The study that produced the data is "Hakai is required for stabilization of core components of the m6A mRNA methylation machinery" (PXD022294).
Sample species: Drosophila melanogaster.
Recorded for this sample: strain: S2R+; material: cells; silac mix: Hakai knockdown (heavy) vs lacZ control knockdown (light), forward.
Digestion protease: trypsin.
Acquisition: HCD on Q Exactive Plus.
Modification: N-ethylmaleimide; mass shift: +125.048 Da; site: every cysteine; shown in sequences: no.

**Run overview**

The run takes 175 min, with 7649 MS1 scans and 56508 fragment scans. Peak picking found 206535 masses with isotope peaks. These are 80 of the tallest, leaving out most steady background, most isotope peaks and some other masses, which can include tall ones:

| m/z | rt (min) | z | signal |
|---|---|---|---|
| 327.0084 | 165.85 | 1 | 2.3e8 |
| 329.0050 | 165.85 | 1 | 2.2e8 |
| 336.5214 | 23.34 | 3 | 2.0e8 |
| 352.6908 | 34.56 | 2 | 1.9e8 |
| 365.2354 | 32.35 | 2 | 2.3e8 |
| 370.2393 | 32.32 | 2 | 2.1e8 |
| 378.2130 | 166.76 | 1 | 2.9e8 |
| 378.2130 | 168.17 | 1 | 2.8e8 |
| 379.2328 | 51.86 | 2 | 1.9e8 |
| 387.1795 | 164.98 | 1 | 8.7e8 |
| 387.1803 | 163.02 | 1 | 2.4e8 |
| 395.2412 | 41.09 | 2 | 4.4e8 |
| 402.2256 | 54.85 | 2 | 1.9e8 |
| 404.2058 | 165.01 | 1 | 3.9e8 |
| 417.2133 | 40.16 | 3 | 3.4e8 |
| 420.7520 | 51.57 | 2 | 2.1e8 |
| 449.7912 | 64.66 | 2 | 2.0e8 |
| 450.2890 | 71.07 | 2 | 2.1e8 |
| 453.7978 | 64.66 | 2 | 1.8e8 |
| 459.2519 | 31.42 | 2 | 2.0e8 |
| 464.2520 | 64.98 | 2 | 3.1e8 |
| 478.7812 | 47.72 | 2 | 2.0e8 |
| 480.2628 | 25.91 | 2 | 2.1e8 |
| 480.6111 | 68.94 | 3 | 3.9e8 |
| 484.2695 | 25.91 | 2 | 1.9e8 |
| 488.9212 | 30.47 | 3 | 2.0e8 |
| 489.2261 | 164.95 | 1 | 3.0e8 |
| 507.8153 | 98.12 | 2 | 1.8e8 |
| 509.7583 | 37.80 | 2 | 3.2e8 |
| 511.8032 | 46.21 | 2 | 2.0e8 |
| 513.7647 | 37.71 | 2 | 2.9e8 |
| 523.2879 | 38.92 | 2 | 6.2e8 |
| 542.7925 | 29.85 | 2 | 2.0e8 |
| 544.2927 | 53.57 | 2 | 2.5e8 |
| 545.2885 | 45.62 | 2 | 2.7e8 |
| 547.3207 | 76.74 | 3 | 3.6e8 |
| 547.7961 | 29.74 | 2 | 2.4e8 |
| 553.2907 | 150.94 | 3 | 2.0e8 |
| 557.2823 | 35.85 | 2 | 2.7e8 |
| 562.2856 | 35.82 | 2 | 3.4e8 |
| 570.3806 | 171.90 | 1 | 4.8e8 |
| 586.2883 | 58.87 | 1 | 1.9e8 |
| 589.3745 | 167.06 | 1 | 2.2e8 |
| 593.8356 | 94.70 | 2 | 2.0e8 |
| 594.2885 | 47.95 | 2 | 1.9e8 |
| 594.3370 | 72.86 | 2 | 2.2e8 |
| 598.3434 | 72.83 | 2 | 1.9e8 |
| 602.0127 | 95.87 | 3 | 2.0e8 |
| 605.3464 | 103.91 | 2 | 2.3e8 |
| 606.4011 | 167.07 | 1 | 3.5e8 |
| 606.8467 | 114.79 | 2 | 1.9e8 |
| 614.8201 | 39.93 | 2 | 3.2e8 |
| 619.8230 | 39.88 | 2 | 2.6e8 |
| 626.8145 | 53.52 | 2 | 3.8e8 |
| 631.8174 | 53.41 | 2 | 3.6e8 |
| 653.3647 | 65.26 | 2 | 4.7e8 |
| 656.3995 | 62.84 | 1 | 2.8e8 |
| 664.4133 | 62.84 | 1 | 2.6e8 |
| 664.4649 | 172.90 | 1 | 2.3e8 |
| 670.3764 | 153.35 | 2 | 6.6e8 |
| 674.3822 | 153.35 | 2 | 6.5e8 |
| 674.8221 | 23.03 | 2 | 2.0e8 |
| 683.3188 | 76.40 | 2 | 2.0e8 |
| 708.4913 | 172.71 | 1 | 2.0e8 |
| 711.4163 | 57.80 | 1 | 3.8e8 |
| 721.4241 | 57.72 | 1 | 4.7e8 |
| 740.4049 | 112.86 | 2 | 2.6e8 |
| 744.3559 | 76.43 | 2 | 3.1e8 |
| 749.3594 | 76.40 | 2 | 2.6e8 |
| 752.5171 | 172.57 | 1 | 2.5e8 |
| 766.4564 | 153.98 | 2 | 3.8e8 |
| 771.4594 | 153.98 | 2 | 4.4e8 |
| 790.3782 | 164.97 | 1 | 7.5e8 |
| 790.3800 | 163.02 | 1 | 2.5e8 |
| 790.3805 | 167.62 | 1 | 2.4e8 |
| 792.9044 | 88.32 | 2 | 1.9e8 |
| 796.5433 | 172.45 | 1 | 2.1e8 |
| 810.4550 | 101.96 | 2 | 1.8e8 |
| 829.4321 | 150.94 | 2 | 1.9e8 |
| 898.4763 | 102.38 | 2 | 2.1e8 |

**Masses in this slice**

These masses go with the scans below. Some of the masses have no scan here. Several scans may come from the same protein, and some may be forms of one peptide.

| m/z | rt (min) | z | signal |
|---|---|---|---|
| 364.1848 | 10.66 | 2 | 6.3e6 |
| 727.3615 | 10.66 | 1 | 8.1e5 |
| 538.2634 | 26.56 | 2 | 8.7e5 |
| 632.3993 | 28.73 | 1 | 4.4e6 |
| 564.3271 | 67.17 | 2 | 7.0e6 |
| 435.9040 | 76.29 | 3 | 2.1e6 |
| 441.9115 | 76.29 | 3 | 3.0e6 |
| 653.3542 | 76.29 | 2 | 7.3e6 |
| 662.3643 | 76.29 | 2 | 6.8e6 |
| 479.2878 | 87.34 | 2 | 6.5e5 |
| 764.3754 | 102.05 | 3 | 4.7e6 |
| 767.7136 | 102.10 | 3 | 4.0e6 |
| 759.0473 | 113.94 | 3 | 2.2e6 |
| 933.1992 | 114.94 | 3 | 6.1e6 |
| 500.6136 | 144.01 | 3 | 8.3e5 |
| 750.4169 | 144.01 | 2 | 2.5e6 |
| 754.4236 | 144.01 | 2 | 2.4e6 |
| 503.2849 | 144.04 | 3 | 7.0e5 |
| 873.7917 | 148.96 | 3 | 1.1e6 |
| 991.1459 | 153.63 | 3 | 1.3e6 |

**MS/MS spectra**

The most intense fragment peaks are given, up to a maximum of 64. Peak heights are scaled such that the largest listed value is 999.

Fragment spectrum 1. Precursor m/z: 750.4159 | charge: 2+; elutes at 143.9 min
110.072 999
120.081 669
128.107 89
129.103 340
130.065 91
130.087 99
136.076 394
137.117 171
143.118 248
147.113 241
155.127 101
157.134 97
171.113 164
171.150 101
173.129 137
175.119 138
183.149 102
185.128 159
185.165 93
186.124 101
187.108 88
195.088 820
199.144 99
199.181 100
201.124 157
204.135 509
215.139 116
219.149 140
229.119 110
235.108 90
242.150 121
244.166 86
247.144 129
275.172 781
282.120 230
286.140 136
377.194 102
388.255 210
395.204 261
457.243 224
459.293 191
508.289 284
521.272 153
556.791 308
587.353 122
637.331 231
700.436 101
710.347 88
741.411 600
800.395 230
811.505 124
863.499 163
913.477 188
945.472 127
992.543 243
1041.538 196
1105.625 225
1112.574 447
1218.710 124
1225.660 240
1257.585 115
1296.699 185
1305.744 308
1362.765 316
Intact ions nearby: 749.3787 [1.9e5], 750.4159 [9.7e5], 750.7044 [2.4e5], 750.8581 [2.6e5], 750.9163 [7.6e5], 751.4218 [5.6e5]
Fragment ions: 147.113 (y1 +K); 204.135 (y2 +G); 275.172 (y3 +A); 388.255 (y4 +I); 459.293 (y5 +A); 587.353 (y6 +Q); 700.436 (y7 +L); 863.499 (y8 +Y); 992.543 (y9 +E); 1105.625 (y10 +L); 1218.710 (y11 +L); 1305.744 (y12 +S); 1362.765 (y13 +G); 195.088 (b2 +HG); 282.120 (b3 +S); 395.204 (b4 +L); 508.289 (b5 +L); 637.331 (b6 +E); 800.395 (b7 +Y); 913.477 (b8 +L); 457.243 (b8++); 1041.538 (b9 +Q); 521.272 (b9++); 1112.574 (b10 +A); 556.791 (b10++); 1225.660 (b11 +I); 1296.699 (b12 +A); 129.103 (y1-H2O); 130.087 (y1-NH3); 186.124 (y2-H2O); 187.108 (y2-NH3); 377.194 (b4-H2O); 741.411 (parent-H2O++); 157.134 (AI-CO internal); 173.129 (SL-CO internal); 185.128 (AI internal); 201.124 (SL internal); 242.150 (LQ internal); 110.072 (H immonium); 136.076 (Y immonium)
Possible sequences:
1. HGSLLEYLQAIAGK [confident, 99%]
From: Tyrosine-protein kinase Src42A (Src42A, Q9V9J3)

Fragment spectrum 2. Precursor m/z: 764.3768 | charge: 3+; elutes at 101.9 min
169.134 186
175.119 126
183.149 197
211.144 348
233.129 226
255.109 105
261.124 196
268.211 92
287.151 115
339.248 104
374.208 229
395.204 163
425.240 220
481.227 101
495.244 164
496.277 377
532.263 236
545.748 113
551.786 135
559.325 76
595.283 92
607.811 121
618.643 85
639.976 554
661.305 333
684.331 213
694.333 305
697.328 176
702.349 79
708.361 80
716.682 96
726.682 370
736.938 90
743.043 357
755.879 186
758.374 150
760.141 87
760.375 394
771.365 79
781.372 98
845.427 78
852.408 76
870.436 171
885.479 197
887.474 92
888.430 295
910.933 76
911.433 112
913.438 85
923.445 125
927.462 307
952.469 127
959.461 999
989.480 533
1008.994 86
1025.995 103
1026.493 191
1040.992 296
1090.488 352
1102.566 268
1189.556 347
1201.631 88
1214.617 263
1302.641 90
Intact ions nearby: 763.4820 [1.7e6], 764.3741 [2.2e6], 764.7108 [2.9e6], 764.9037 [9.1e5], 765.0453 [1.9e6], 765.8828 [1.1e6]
Fragment ions: 175.119 (y1 +R); 395.204 (y3 +GY); 532.263 (y4 +H); 661.305 (y5 +E); 760.375 (y6 +V); 888.430 (y7 +Q); 989.480 (y8 +T); 495.244 (y8++); 1102.566 (y9 +L); 551.786 (y9++); 1201.631 (y10 +V); 910.933 (y16++); 959.461 (y17++ +P); 639.976 (y17+++); 1040.992 (y18++ +Y); 694.333 (y18+++); 726.682 (y19+++ +P); 211.144 (b2 +IP); 374.208 (b3 +Y); 1090.488 (b10); 1189.556 (b11 +V); 1302.641 (b12 +L); 927.462 (y17-CH4SO++); 1008.994 (y18-CH4SO++); 1026.493 (b10-CH4SO); 183.149 (a2); 743.043 (parent-CH4SO+++); 233.129 (PY-CO internal); 261.124 (PY internal); 911.433 (y16++ isotope)
Possible sequences:
1. IPYPGM[+15.9949]TNAEVLTQVEHGYR [confident, 98%]
From: Tyrosine-protein kinase Src42A (Src42A, Q9V9J3)

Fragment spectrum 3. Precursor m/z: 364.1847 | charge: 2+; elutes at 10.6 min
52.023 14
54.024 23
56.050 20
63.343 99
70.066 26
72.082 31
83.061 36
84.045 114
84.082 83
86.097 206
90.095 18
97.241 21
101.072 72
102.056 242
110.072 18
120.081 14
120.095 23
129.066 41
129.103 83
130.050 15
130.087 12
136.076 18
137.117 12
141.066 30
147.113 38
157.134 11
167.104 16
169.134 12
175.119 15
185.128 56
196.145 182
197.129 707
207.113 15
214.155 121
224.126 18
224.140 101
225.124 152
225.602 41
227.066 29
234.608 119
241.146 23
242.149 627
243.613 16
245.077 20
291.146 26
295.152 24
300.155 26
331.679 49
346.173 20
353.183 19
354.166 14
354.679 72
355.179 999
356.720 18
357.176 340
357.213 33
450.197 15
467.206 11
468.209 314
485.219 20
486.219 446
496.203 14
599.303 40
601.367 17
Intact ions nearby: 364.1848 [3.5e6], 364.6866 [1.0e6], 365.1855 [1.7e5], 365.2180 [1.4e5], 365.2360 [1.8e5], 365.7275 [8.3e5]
Fragment ions: 357.176 (y3 +DGR[+10.0083]); 243.613 (y4++ +E); 185.128 (b2 +AI); 242.149 (b3 +G); 486.219 (b5 +ED); 225.124 (y2-NH3); 234.608 (y4-H2O++); 224.140 (b3-H2O); 353.183 (b4-H2O); 468.209 (b5-H2O); 157.134 (a2); 214.155 (a3); 355.179 (parent-H2O++); 227.066 (ED-H2O internal); 245.077 (ED internal); 300.155 (IGE internal); 84.045 (E-H2O immonium); 86.097 (L/I immonium); 102.056 (E immonium)
Possible sequences:
1. AIGEDGR[+10.0083] [probable, 85%]
From: Fe2OG dioxygenase domain-containing protein (Alkbh8, Q9W232)

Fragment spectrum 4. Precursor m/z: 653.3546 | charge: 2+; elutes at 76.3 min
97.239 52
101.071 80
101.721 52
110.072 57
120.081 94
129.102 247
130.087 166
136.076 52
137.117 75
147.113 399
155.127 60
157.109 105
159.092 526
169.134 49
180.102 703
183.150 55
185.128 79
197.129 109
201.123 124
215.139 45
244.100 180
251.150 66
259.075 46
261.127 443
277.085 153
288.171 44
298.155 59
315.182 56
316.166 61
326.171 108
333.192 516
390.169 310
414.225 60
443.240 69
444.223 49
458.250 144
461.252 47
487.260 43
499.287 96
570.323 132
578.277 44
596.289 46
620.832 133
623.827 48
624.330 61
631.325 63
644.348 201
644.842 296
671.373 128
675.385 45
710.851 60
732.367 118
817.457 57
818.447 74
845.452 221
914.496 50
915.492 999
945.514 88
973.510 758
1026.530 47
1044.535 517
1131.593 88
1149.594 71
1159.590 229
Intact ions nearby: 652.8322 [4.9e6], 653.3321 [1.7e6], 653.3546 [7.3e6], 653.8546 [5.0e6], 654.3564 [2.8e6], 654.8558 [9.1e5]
Fragment ions: 147.113 (y1 +K); 333.192 (y2 +W); 461.252 (y3 +Q); 675.385 (y5 +TL); 1149.594 (y9); 631.325 (b5); 316.166 (b5++); 732.367 (b6 +T); 845.452 (b7 +L); 973.510 (b8 +Q); 487.260 (b8++); 1159.590 (b9 +W); 129.102 (y1-H2O); 130.087 (y1-NH3); 315.182 (y2-H2O); 443.240 (y3-H2O); 444.223 (y3-NH3); 1131.593 (y9-H2O); 414.225 (b7-H2O++); 817.457 (a7); 945.514 (a8); 644.348 (parent-H2O++); 644.842 (parent-NH3++); 101.071 (Q immonium); 120.081 (F immonium); 159.092 (W immonium)
Possible sequences:
1. RPTFETLQWK [confident, 99%]
From: Tyrosine-protein kinase Src42A (Src42A, Q9V9J3)

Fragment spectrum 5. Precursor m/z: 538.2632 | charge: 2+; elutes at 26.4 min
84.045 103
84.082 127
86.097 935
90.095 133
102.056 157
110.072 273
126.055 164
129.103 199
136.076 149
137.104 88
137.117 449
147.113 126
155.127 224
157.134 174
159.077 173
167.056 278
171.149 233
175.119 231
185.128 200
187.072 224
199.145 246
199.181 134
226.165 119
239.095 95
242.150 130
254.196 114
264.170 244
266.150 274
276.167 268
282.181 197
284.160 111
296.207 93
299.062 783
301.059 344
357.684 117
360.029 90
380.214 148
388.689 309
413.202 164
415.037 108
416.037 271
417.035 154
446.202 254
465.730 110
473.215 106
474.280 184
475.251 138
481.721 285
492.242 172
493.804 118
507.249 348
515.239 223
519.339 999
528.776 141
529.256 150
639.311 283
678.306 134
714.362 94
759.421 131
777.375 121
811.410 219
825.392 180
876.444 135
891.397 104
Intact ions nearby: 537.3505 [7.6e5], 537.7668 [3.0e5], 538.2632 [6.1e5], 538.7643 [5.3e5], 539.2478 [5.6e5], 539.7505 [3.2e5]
Fragment ions: 175.119 (y1 +R); 276.167 (y2 +T); 492.242 (y4 +SE); 639.311 (y5 +F); 388.689 (y6++ +H); 891.397 (y7 +D); 446.202 (y7++); 481.721 (y8++ +A); 185.128 (b2 +IA); 157.134 (a2); 529.256 (parent-H2O++); 84.045 (E-H2O immonium); 86.097 (L/I immonium); 102.056 (E immonium); 110.072 (H immonium)
Possible sequences:
1. IADHFSETR [confident, 99%]
From: Fe2OG dioxygenase domain-containing protein (Alkbh8, Q9W232)

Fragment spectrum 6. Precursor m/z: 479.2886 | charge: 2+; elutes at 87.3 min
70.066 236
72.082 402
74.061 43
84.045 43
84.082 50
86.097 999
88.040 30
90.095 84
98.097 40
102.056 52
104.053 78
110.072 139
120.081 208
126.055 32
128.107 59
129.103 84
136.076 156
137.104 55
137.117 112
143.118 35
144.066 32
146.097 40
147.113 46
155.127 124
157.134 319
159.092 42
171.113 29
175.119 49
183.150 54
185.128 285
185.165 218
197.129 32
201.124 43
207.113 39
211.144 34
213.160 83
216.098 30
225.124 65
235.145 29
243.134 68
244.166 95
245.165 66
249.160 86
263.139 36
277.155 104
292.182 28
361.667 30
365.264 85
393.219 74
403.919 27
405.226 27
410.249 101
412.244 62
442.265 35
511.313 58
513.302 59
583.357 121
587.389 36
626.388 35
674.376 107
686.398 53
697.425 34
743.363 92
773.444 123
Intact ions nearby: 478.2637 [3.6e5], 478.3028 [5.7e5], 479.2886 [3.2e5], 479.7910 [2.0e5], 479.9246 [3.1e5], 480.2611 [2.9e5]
Fragment ions: 155.127 (y1 +K[+8.0142]); 412.244 (y3 +WA); 511.313 (y4 +V); 674.376 (y5 +Y); 773.444 (y6 +V); 185.128 (b2 +AL); 137.117 (y1-H2O); 157.134 (a2); 185.165 (LV-CO internal); 213.160 (LV internal); 235.145 (VY-CO internal); 263.139 (VY internal); 72.082 (V immonium); 86.097 (L/I immonium); 136.076 (Y immonium); 159.092 (W immonium)
Possible sequences:
1. ALVYVWAK[+8.0142] [confident, 99%]
From: Fe2OG dioxygenase domain-containing protein (Alkbh8, Q9W232)

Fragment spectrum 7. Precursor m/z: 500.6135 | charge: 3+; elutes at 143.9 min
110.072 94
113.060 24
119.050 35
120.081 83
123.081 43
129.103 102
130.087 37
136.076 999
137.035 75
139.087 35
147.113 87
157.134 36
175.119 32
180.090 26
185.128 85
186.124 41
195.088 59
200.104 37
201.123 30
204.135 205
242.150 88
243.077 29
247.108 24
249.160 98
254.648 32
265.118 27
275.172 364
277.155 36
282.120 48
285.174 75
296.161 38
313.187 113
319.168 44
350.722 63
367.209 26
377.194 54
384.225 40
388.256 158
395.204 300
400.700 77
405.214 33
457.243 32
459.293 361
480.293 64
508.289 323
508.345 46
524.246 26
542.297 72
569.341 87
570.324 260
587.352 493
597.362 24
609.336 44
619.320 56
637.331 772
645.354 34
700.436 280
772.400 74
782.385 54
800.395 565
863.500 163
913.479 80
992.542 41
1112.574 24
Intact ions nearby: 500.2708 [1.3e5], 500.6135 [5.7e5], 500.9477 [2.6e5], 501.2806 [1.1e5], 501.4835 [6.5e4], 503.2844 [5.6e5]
The same neutral mass as scan 1, in a different charge state and at about the same time. Recurring here: that scan's y2, y3, y4, y5, y6, y7, y8 and y9.
Fragment ions: 147.113 (y1 +K); 204.135 (y2 +G); 275.172 (y3 +A); 388.256 (y4 +I); 459.293 (y5 +A); 587.352 (y6 +Q); 700.436 (y7 +L); 350.722 (y7++); 863.500 (y8 +Y); 992.542 (y9 +E); 195.088 (b2 +HG); 282.120 (b3 +S); 395.204 (b4 +L); 508.289 (b5 +L); 254.648 (b5++); 637.331 (b6 +E); 319.168 (b6++); 800.395 (b7 +Y); 400.700 (b7++); 913.479 (b8 +L); 457.243 (b8++); 1112.574 (b10 +QA); 129.103 (y1-H2O); 130.087 (y1-NH3); 186.124 (y2-H2O); 570.324 (y6-NH3); 377.194 (b4-H2O); 619.320 (b6-H2O); 782.385 (b7-H2O); 367.209 (a4); 480.293 (a5); 609.336 (a6); 772.400 (a7); 157.134 (AI-CO internal); 185.128 (AI internal); 200.104 (QA internal); 201.123 (SL internal); 242.150 (LQ internal); 249.160 (YL-CO internal); 277.155 (YL internal); 313.187 (LQA internal); 384.225 (QAIA internal); 405.214 (YLQ internal); 110.072 (H immonium); 136.076 (Y immonium)
Possible sequences:
1. HGSLLEYLQAIAGK [confident, 99%]
From: Tyrosine-protein kinase Src42A (Src42A, Q9V9J3)

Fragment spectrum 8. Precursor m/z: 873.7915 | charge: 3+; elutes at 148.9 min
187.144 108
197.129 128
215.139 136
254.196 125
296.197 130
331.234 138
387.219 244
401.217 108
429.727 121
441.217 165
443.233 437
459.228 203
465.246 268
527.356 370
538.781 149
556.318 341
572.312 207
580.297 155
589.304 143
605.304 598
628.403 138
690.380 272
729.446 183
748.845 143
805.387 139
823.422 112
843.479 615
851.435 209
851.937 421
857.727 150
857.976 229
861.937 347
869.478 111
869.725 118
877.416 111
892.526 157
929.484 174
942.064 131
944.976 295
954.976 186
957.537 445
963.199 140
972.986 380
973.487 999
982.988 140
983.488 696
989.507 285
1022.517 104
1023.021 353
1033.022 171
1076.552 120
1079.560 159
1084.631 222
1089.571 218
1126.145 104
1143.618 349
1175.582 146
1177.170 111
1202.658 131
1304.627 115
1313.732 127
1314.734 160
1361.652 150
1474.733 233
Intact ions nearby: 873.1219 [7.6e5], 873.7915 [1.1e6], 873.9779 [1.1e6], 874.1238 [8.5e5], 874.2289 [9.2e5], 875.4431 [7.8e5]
Fragment ions: 331.234 (y3 +AIK); 527.356 (y5 +PV); 628.403 (y6 +T); 729.446 (y7 +T); 957.537 (y9 +NN); 1143.618 (y10 +W); 572.312 (y10++); 1313.732 (y12 +GL); 989.507 (b10); 1175.582 (b11 +W); 1304.627 (b12 +E); 1361.652 (b13 +G); 1474.733 (b14 +L); 1314.734 (y12 isotope)
Possible sequences:
1. KLGSGQFGDVWEGLWNNTTPVAIK as its M+2 isotope [probable, 90%]
From: Tyrosine-protein kinase Src42A (Src42A, Q9V9J3)

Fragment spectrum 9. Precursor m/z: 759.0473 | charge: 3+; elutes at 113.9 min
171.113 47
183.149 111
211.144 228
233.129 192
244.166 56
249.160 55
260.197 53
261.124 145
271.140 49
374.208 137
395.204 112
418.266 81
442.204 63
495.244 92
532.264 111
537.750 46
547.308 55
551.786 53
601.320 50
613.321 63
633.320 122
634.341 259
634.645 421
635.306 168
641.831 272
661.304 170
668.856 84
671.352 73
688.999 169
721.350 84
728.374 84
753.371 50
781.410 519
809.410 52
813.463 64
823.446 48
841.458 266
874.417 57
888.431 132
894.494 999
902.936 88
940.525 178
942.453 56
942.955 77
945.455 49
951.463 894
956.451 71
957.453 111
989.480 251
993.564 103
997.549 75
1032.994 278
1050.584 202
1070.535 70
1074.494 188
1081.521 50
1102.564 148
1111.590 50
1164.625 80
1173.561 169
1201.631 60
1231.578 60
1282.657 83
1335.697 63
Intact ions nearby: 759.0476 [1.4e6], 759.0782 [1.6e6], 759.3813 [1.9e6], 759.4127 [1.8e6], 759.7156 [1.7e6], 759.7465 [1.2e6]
Compared with scan 2, this peptide measures about 15.99 Da lighter. Shared peaks include that scan's y4, y5, y7, y8, y8++, y9, y9++ and y10. Moved by the same mass, divided by the ion's charge: that scan's b10 to 1074.494, b11 to 1173.561, y16++ to 902.936, y17++ to 951.463, y17+++ to 634.645.
Fragment ions: 395.204 (y3 +GYR); 532.264 (y4 +H); 661.304 (y5 +E); 888.431 (y7 +QV); 989.480 (y8 +T); 495.244 (y8++); 1102.564 (y9 +L); 551.786 (y9++); 1201.631 (y10 +V); 601.320 (y10++); 902.936 (y16++); 951.463 (y17++ +P); 634.645 (y17+++); 1032.994 (y18++ +Y); 688.999 (y18+++); 1081.521 (y19++ +P); 721.350 (y19+++); 211.144 (b2 +IP); 374.208 (b3 +Y); 874.417 (b8); 945.455 (b9 +A); 1074.494 (b10 +E); 1173.561 (b11 +V); 942.453 (y17-H2O++); 942.955 (y17-NH3++); 183.149 (a2); 753.371 (parent-NH3+++)
Possible sequences:
1. IPYPGMTNAEVLTQVEHGYR [confident, 99%]
From: Tyrosine-protein kinase Src42A (Src42A, Q9V9J3)
Likely co-fragmented peptide: LYGHTVGIVGNNGVLFSESALK, 3+, precursor 759.08. Ions: 260.197 (y2); 418.266 (y4); 547.308 (y5); 634.341 (y6); 671.352 (b6); 728.374 (b7); 781.410 (y7); 841.458 (b8); 894.494 (y8); 940.525 (b9); 993.564 (y9); 997.549 (b10); 1050.584 (y10); 1111.590 (b11); 1164.625 (y11); 1282.657 (b13); 1335.697 (y13)

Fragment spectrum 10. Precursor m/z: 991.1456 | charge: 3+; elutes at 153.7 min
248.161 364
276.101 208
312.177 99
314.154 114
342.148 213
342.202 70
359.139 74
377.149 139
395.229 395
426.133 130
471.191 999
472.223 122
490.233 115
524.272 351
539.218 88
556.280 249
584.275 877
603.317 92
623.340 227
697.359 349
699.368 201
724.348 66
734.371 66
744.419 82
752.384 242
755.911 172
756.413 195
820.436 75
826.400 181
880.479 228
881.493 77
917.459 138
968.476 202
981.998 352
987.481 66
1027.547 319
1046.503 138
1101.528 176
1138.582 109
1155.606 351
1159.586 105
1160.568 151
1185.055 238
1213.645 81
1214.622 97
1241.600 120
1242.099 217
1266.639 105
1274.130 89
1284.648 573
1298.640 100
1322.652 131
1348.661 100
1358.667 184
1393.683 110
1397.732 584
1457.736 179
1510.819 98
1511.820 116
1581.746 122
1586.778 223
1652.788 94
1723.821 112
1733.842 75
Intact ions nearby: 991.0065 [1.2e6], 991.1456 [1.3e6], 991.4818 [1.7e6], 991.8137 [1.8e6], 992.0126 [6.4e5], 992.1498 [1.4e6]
Fragment ions: 312.177 (y2 +HR); 917.459 (y7); 1046.503 (y8 +E); 1159.586 (y9 +L); 1322.652 (y10 +Y); 1393.683 (y11 +A); 1581.746 (y13 +GM); 1652.788 (y14 +A); 1723.821 (y15 +A); 1185.055 (y21++); 1241.600 (y22++ +I); 1348.661 (y24++ +TL); 276.101 (b2 +M[+15.9949]Q); 377.149 (b3 +T); 490.233 (b4 +L); 603.317 (b5 +I); 359.139 (b3-H2O); 472.223 (b4-H2O); 342.202 (LID internal); 1242.099 (y22++ isotope)
Possible sequences:
1. M[+15.9949]QTLIDM[+15.9949]AAQIAAGMAYLESQNYIHR [confident, 99%]
From: Tyrosine-protein kinase Src42A (Src42A, Q9V9J3)
Likely co-fragmented peptide: CLEILEQFKEVEFTK, 2+, precursor 991.01. Ions: 248.161 (y2); 342.148 (b2); 395.229 (y3); 471.191 (b3); 524.272 (y4); 584.275 (b4); 623.340 (y5); 697.359 (b5); 752.384 (y6); 826.400 (b6); 880.479 (y7); 1027.547 (y8); 1101.528 (b8); 1155.606 (y9); 1284.648 (y10); 1358.667 (b10); 1397.732 (y11); 1457.736 (b11); 1510.819 (y12); 1586.778 (b12); 1733.842 (b13)

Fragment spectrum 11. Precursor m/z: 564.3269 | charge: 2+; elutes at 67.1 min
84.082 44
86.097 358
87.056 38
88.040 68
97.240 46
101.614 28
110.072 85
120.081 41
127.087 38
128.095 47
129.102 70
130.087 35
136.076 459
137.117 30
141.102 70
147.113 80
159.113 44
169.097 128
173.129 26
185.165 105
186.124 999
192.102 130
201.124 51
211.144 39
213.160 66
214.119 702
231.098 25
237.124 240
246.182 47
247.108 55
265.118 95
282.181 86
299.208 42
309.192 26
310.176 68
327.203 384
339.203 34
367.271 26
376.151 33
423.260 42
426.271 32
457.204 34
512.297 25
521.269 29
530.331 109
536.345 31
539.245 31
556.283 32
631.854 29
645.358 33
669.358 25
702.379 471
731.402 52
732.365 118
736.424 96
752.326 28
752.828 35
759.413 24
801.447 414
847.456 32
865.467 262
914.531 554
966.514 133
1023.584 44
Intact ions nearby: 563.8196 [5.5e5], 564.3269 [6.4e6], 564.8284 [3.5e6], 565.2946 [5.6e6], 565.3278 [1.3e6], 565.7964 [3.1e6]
Fragment ions: 147.113 (y1 +K); 246.182 (y2 +V); 530.331 (y5 +GNI); 645.358 (y6 +D); 702.379 (y7 +G); 801.447 (y8 +V); 914.531 (y9 +L); 214.119 (b2 +NV); 327.203 (b3 +L); 426.271 (b4 +V); 129.102 (y1-H2O); 130.087 (y1-NH3); 309.192 (b3-H2O); 310.176 (b3-NH3); 87.056 (a1); 186.124 (a2); 299.208 (a3); 185.165 (VL-CO internal); 213.160 (VL internal); 84.082 (K-NH3 immonium); 86.097 (L/I immonium); 88.040 (D immonium)
Possible sequences:
1. NVLVGDGNIVK [confident, 99%]
From: Tyrosine-protein kinase Src42A (Src42A, Q9V9J3)
Likely co-fragmented peptide: YTEAEILYK, 2+, precursor 565.29. Ions: 265.118 (b2); 423.260 (y3); 536.345 (y4); 736.424 (y6); 865.467 (y7); 966.514 (y8)

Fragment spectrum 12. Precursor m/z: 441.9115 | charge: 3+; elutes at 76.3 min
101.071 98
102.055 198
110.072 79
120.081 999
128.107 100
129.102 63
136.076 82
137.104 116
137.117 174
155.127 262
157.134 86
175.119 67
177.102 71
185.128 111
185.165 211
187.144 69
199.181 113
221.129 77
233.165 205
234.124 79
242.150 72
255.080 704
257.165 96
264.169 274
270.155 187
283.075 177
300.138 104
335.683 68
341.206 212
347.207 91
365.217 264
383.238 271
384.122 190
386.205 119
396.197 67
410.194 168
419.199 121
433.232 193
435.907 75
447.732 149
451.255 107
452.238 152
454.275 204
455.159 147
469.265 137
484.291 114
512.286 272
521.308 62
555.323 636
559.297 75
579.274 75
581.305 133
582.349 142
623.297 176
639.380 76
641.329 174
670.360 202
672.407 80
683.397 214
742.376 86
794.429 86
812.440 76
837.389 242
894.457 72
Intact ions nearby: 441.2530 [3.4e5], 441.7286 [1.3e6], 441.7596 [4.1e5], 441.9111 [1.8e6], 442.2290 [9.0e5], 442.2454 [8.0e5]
Fragment ions: 155.127 (y1 +K[+8.0142]); 341.206 (y2 +W); 469.265 (y3 +Q); 582.349 (y4 +L); 683.397 (y5 +T); 812.440 (y6 +E); 264.169 (b2 +R[+10.0083]P); 365.217 (b3 +T); 512.286 (b4 +F); 641.329 (b5 +E); 742.376 (b6 +T); 137.117 (y1-H2O); 451.255 (y3-H2O); 452.238 (y3-NH3); 794.429 (y6-H2O); 347.207 (b3-H2O); 484.291 (a4); 435.907 (parent-H2O+++); 101.071 (Q immonium); 102.055 (E immonium); 120.081 (F immonium)
Possible sequences:
1. R[+10.0083]PTFETLQWK[+8.0142] [confident, 99%]
From: Tyrosine-protein kinase Src42A (Src42A, Q9V9J3)

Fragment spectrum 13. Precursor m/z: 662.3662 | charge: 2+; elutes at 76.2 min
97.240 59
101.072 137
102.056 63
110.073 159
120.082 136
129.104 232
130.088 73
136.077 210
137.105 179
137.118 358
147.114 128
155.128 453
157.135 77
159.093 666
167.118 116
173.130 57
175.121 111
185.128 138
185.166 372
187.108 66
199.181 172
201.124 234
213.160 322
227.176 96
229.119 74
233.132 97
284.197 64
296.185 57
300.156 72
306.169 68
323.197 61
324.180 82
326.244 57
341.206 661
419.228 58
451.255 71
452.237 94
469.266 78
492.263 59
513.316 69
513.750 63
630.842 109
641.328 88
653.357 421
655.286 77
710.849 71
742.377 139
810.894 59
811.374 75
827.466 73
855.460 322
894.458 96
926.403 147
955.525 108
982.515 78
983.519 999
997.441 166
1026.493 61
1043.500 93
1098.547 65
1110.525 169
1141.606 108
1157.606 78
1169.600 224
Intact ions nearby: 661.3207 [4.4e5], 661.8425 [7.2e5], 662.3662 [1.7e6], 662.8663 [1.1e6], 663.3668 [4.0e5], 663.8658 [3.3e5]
The same neutral mass as scan 12, in a different charge state and at about the same time. Recurring here: that scan's b5, b6, y1, y2 and y3.
Fragment ions: 155.128 (y1 +K[+8.0142]); 341.206 (y2 +W); 469.266 (y3 +Q); 1157.606 (y9); 641.328 (b5); 742.377 (b6 +T); 855.460 (b7 +L); 983.519 (b8 +Q); 492.263 (b8++); 1169.600 (b9 +W); 137.118 (y1-H2O); 323.197 (y2-H2O); 324.180 (y2-NH3); 451.255 (y3-H2O); 452.237 (y3-NH3); 419.228 (b7-H2O++); 827.466 (a7); 955.525 (a8); 1141.606 (a9); 653.357 (parent-H2O++); 101.072 (Q immonium); 102.056 (E immonium); 120.082 (F immonium); 159.093 (W immonium)
Possible sequences:
1. R[+10.0083]PTFETLQWK[+8.0142] [confident, 99%]
From: Tyrosine-protein kinase Src42A (Src42A, Q9V9J3)

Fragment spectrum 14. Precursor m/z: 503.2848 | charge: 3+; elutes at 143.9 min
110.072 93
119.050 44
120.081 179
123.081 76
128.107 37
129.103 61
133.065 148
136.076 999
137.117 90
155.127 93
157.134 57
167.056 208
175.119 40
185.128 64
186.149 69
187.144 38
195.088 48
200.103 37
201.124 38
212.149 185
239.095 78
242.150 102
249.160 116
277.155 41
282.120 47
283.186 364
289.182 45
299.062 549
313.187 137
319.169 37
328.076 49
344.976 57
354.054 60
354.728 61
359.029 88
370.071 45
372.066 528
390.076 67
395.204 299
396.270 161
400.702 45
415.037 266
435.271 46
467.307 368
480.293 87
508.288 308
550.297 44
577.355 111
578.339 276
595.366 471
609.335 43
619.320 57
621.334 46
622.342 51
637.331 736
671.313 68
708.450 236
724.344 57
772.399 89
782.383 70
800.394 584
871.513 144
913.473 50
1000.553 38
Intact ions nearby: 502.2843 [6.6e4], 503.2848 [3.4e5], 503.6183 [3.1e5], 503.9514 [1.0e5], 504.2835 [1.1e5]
Compared with scan 7, the neutral mass is about 8.01 Da heavier. Shared peaks include scan 7's b3, b4, b5, b6, b6++, b7, b7++ and b8. Shifted by that mass: that scan's y1 to 155.127, y2 to 212.149, y3 to 283.186, y4 to 396.270, y5 to 467.307.
Fragment ions: 155.127 (y1 +K[+8.0142]); 212.149 (y2 +G); 283.186 (y3 +A); 396.270 (y4 +I); 467.307 (y5 +A); 595.366 (y6 +Q); 708.450 (y7 +L); 354.728 (y7++); 871.513 (y8 +Y); 1000.553 (y9 +E); 195.088 (b2 +HG); 282.120 (b3 +S); 395.204 (b4 +L); 508.288 (b5 +L); 637.331 (b6 +E); 319.169 (b6++); 800.394 (b7 +Y); 400.702 (b7++); 913.473 (b8 +L); 137.117 (y1-H2O); 578.339 (y6-NH3); 619.320 (b6-H2O); 782.383 (b7-H2O); 480.293 (a5); 609.335 (a6); 772.399 (a7); 157.134 (AI-CO internal); 185.128 (AI internal); 200.103 (QA internal); 201.124 (SL internal); 242.150 (LQ internal); 249.160 (YL-CO internal); 277.155 (YL internal); 313.187 (LQA internal); 110.072 (H immonium); 136.076 (Y immonium)
Possible sequences:
1. HGSLLEYLQAIAGK[+8.0142] [confident, 99%]
From: Tyrosine-protein kinase Src42A (Src42A, Q9V9J3)

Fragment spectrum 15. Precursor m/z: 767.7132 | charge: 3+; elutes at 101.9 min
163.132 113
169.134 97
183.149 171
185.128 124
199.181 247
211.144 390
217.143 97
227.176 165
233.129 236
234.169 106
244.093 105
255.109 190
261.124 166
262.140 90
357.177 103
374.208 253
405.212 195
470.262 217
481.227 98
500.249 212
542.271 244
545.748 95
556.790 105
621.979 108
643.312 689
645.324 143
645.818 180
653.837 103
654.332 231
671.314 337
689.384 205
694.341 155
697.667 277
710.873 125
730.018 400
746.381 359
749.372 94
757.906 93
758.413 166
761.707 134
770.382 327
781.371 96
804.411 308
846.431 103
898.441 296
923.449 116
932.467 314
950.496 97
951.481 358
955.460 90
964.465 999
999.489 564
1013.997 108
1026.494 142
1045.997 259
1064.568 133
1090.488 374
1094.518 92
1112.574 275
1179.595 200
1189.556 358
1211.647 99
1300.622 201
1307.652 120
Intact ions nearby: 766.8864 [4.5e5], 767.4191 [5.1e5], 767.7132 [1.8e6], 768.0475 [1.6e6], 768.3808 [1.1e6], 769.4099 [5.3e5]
Against scan 2, this peptide measures about 10.01 Da heavier. Shared peaks include scan 2's b2, b3, b10 and b11. Shifted by that mass: scan 2's y1 to 185.128, y3 to 405.212, y4 to 542.271, y5 to 671.314, y6 to 770.382.
Fragment ions: 185.128 (y1 +R[+10.0083]); 405.212 (y3 +GY); 542.271 (y4 +H); 671.314 (y5 +E); 770.382 (y6 +V); 898.441 (y7 +Q); 999.489 (y8 +T); 500.249 (y8++); 1112.574 (y9 +L); 556.790 (y9++); 1211.647 (y10 +V); 964.465 (y17++); 643.312 (y17+++); 1045.997 (y18++ +Y); 697.667 (y18+++); 1094.518 (y19++ +P); 730.018 (y19+++); 211.144 (b2 +IP); 374.208 (b3 +Y); 1090.488 (b10); 1189.556 (b11 +V); 932.467 (y17-CH4SO++); 955.460 (y17-H2O++); 1013.997 (y18-CH4SO++); 1026.494 (b10-CH4SO); 183.149 (a2); 746.381 (parent-CH4SO+++); 761.707 (parent-H2O+++); 233.129 (PY-CO internal); 261.124 (PY internal); 357.177 (QVE internal)
Possible sequences:
1. IPYPGM[+15.9949]TNAEVLTQVEHGYR[+10.0083] [probable, 95%]
From: Tyrosine-protein kinase Src42A (Src42A, Q9V9J3)

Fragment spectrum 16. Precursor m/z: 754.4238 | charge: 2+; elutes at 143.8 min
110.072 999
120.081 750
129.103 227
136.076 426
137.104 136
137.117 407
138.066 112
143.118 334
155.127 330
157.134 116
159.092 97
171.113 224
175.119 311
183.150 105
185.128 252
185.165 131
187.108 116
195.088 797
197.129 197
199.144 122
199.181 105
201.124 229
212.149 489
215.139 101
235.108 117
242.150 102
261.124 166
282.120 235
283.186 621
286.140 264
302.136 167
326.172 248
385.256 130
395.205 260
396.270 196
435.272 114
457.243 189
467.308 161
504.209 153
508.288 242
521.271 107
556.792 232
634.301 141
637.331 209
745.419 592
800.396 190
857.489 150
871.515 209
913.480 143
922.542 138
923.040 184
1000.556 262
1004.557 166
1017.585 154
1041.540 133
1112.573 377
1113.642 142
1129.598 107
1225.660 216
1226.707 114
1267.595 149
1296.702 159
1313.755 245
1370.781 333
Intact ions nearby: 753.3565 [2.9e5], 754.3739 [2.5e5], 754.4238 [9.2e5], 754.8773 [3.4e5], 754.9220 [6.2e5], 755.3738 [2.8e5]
The same neutral mass as scan 14, in a different charge state and at about the same time. The peaks in common include that scan's b8, y1, y2, y3, y4, y5, y8 and y9.
Fragment ions: 155.127 (y1 +K[+8.0142]); 212.149 (y2 +G); 283.186 (y3 +A); 396.270 (y4 +I); 467.308 (y5 +A); 871.515 (y8 +YLQ); 1000.556 (y9 +E); 1113.642 (y10 +L); 1313.755 (y12 +SL); 1370.781 (y13 +G); 195.088 (b2 +HG); 282.120 (b3 +S); 395.205 (b4 +L); 508.288 (b5 +L); 637.331 (b6 +E); 800.396 (b7 +Y); 913.480 (b8 +L); 457.243 (b8++); 1041.540 (b9 +Q); 521.271 (b9++); 1112.573 (b10 +A); 556.792 (b10++); 1225.660 (b11 +I); 1296.702 (b12 +A); 137.117 (y1-H2O); 745.419 (parent-H2O++); 157.134 (AI-CO internal); 185.128 (AI internal); 201.124 (SL internal); 242.150 (LQ internal); 110.072 (H immonium); 136.076 (Y immonium)
Possible sequences:
1. HGSLLEYLQAIAGK[+8.0142] [confident, 99%]
From: Tyrosine-protein kinase Src42A (Src42A, Q9V9J3)

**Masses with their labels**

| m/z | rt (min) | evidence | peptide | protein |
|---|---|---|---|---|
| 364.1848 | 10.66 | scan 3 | AIGEDGR[+10.0083] | Alkbh8 |
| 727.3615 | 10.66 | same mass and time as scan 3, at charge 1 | AIGEDGR[+10.0083] | Alkbh8 |
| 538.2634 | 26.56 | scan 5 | IADHFSETR | Alkbh8 |
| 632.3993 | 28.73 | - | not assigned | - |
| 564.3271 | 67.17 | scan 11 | NVLVGDGNIVK | Src42A |
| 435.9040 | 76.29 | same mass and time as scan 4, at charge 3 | RPTFETLQWK | Src42A |
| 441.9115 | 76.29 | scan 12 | R[+10.0083]PTFETLQWK[+8.0142] | Src42A |
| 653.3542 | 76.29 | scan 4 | RPTFETLQWK | Src42A |
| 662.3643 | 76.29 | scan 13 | R[+10.0083]PTFETLQWK[+8.0142] | Src42A |
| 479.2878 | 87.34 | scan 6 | ALVYVWAK[+8.0142] | Alkbh8 |
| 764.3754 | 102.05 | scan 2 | IPYPGM[+15.9949]TNAEVLTQVEHGYR | Src42A |
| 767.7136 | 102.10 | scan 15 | IPYPGM[+15.9949]TNAEVLTQVEHGYR[+10.0083] | Src42A |
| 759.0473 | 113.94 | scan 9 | IPYPGMTNAEVLTQVEHGYR | Src42A |
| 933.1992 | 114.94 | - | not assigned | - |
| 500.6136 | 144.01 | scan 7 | HGSLLEYLQAIAGK | Src42A |
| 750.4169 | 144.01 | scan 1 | HGSLLEYLQAIAGK | Src42A |
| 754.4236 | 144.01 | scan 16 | HGSLLEYLQAIAGK[+8.0142] | Src42A |
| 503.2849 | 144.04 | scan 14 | HGSLLEYLQAIAGK[+8.0142] | Src42A |
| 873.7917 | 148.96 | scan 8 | KLGSGQFGDVWEGLWNNTTPVAIK as its M+2 isotope | Src42A |
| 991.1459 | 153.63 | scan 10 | M[+15.9949]QTLIDM[+15.9949]AAQIAAGMAYLESQNYIHR | Src42A |

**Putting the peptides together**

- Scans 1, 2, 4, 7, 8, 9, 10, 11, 12, 13, 14, 15 and 16: 6 peptides of Tyrosine-protein kinase Src42A (Src42A, Q9V9J3). These scans cover residues 253-276, 325-338, 344-369, 375-385, 445-464 and 490-499 of its 517 residues.
- Scans 3, 5 and 6: 3 peptides of Fe2OG dioxygenase domain-containing protein (Alkbh8, Q9W232). These scans cover residues 155-161, 371-379 and 488-495 of its 615 residues.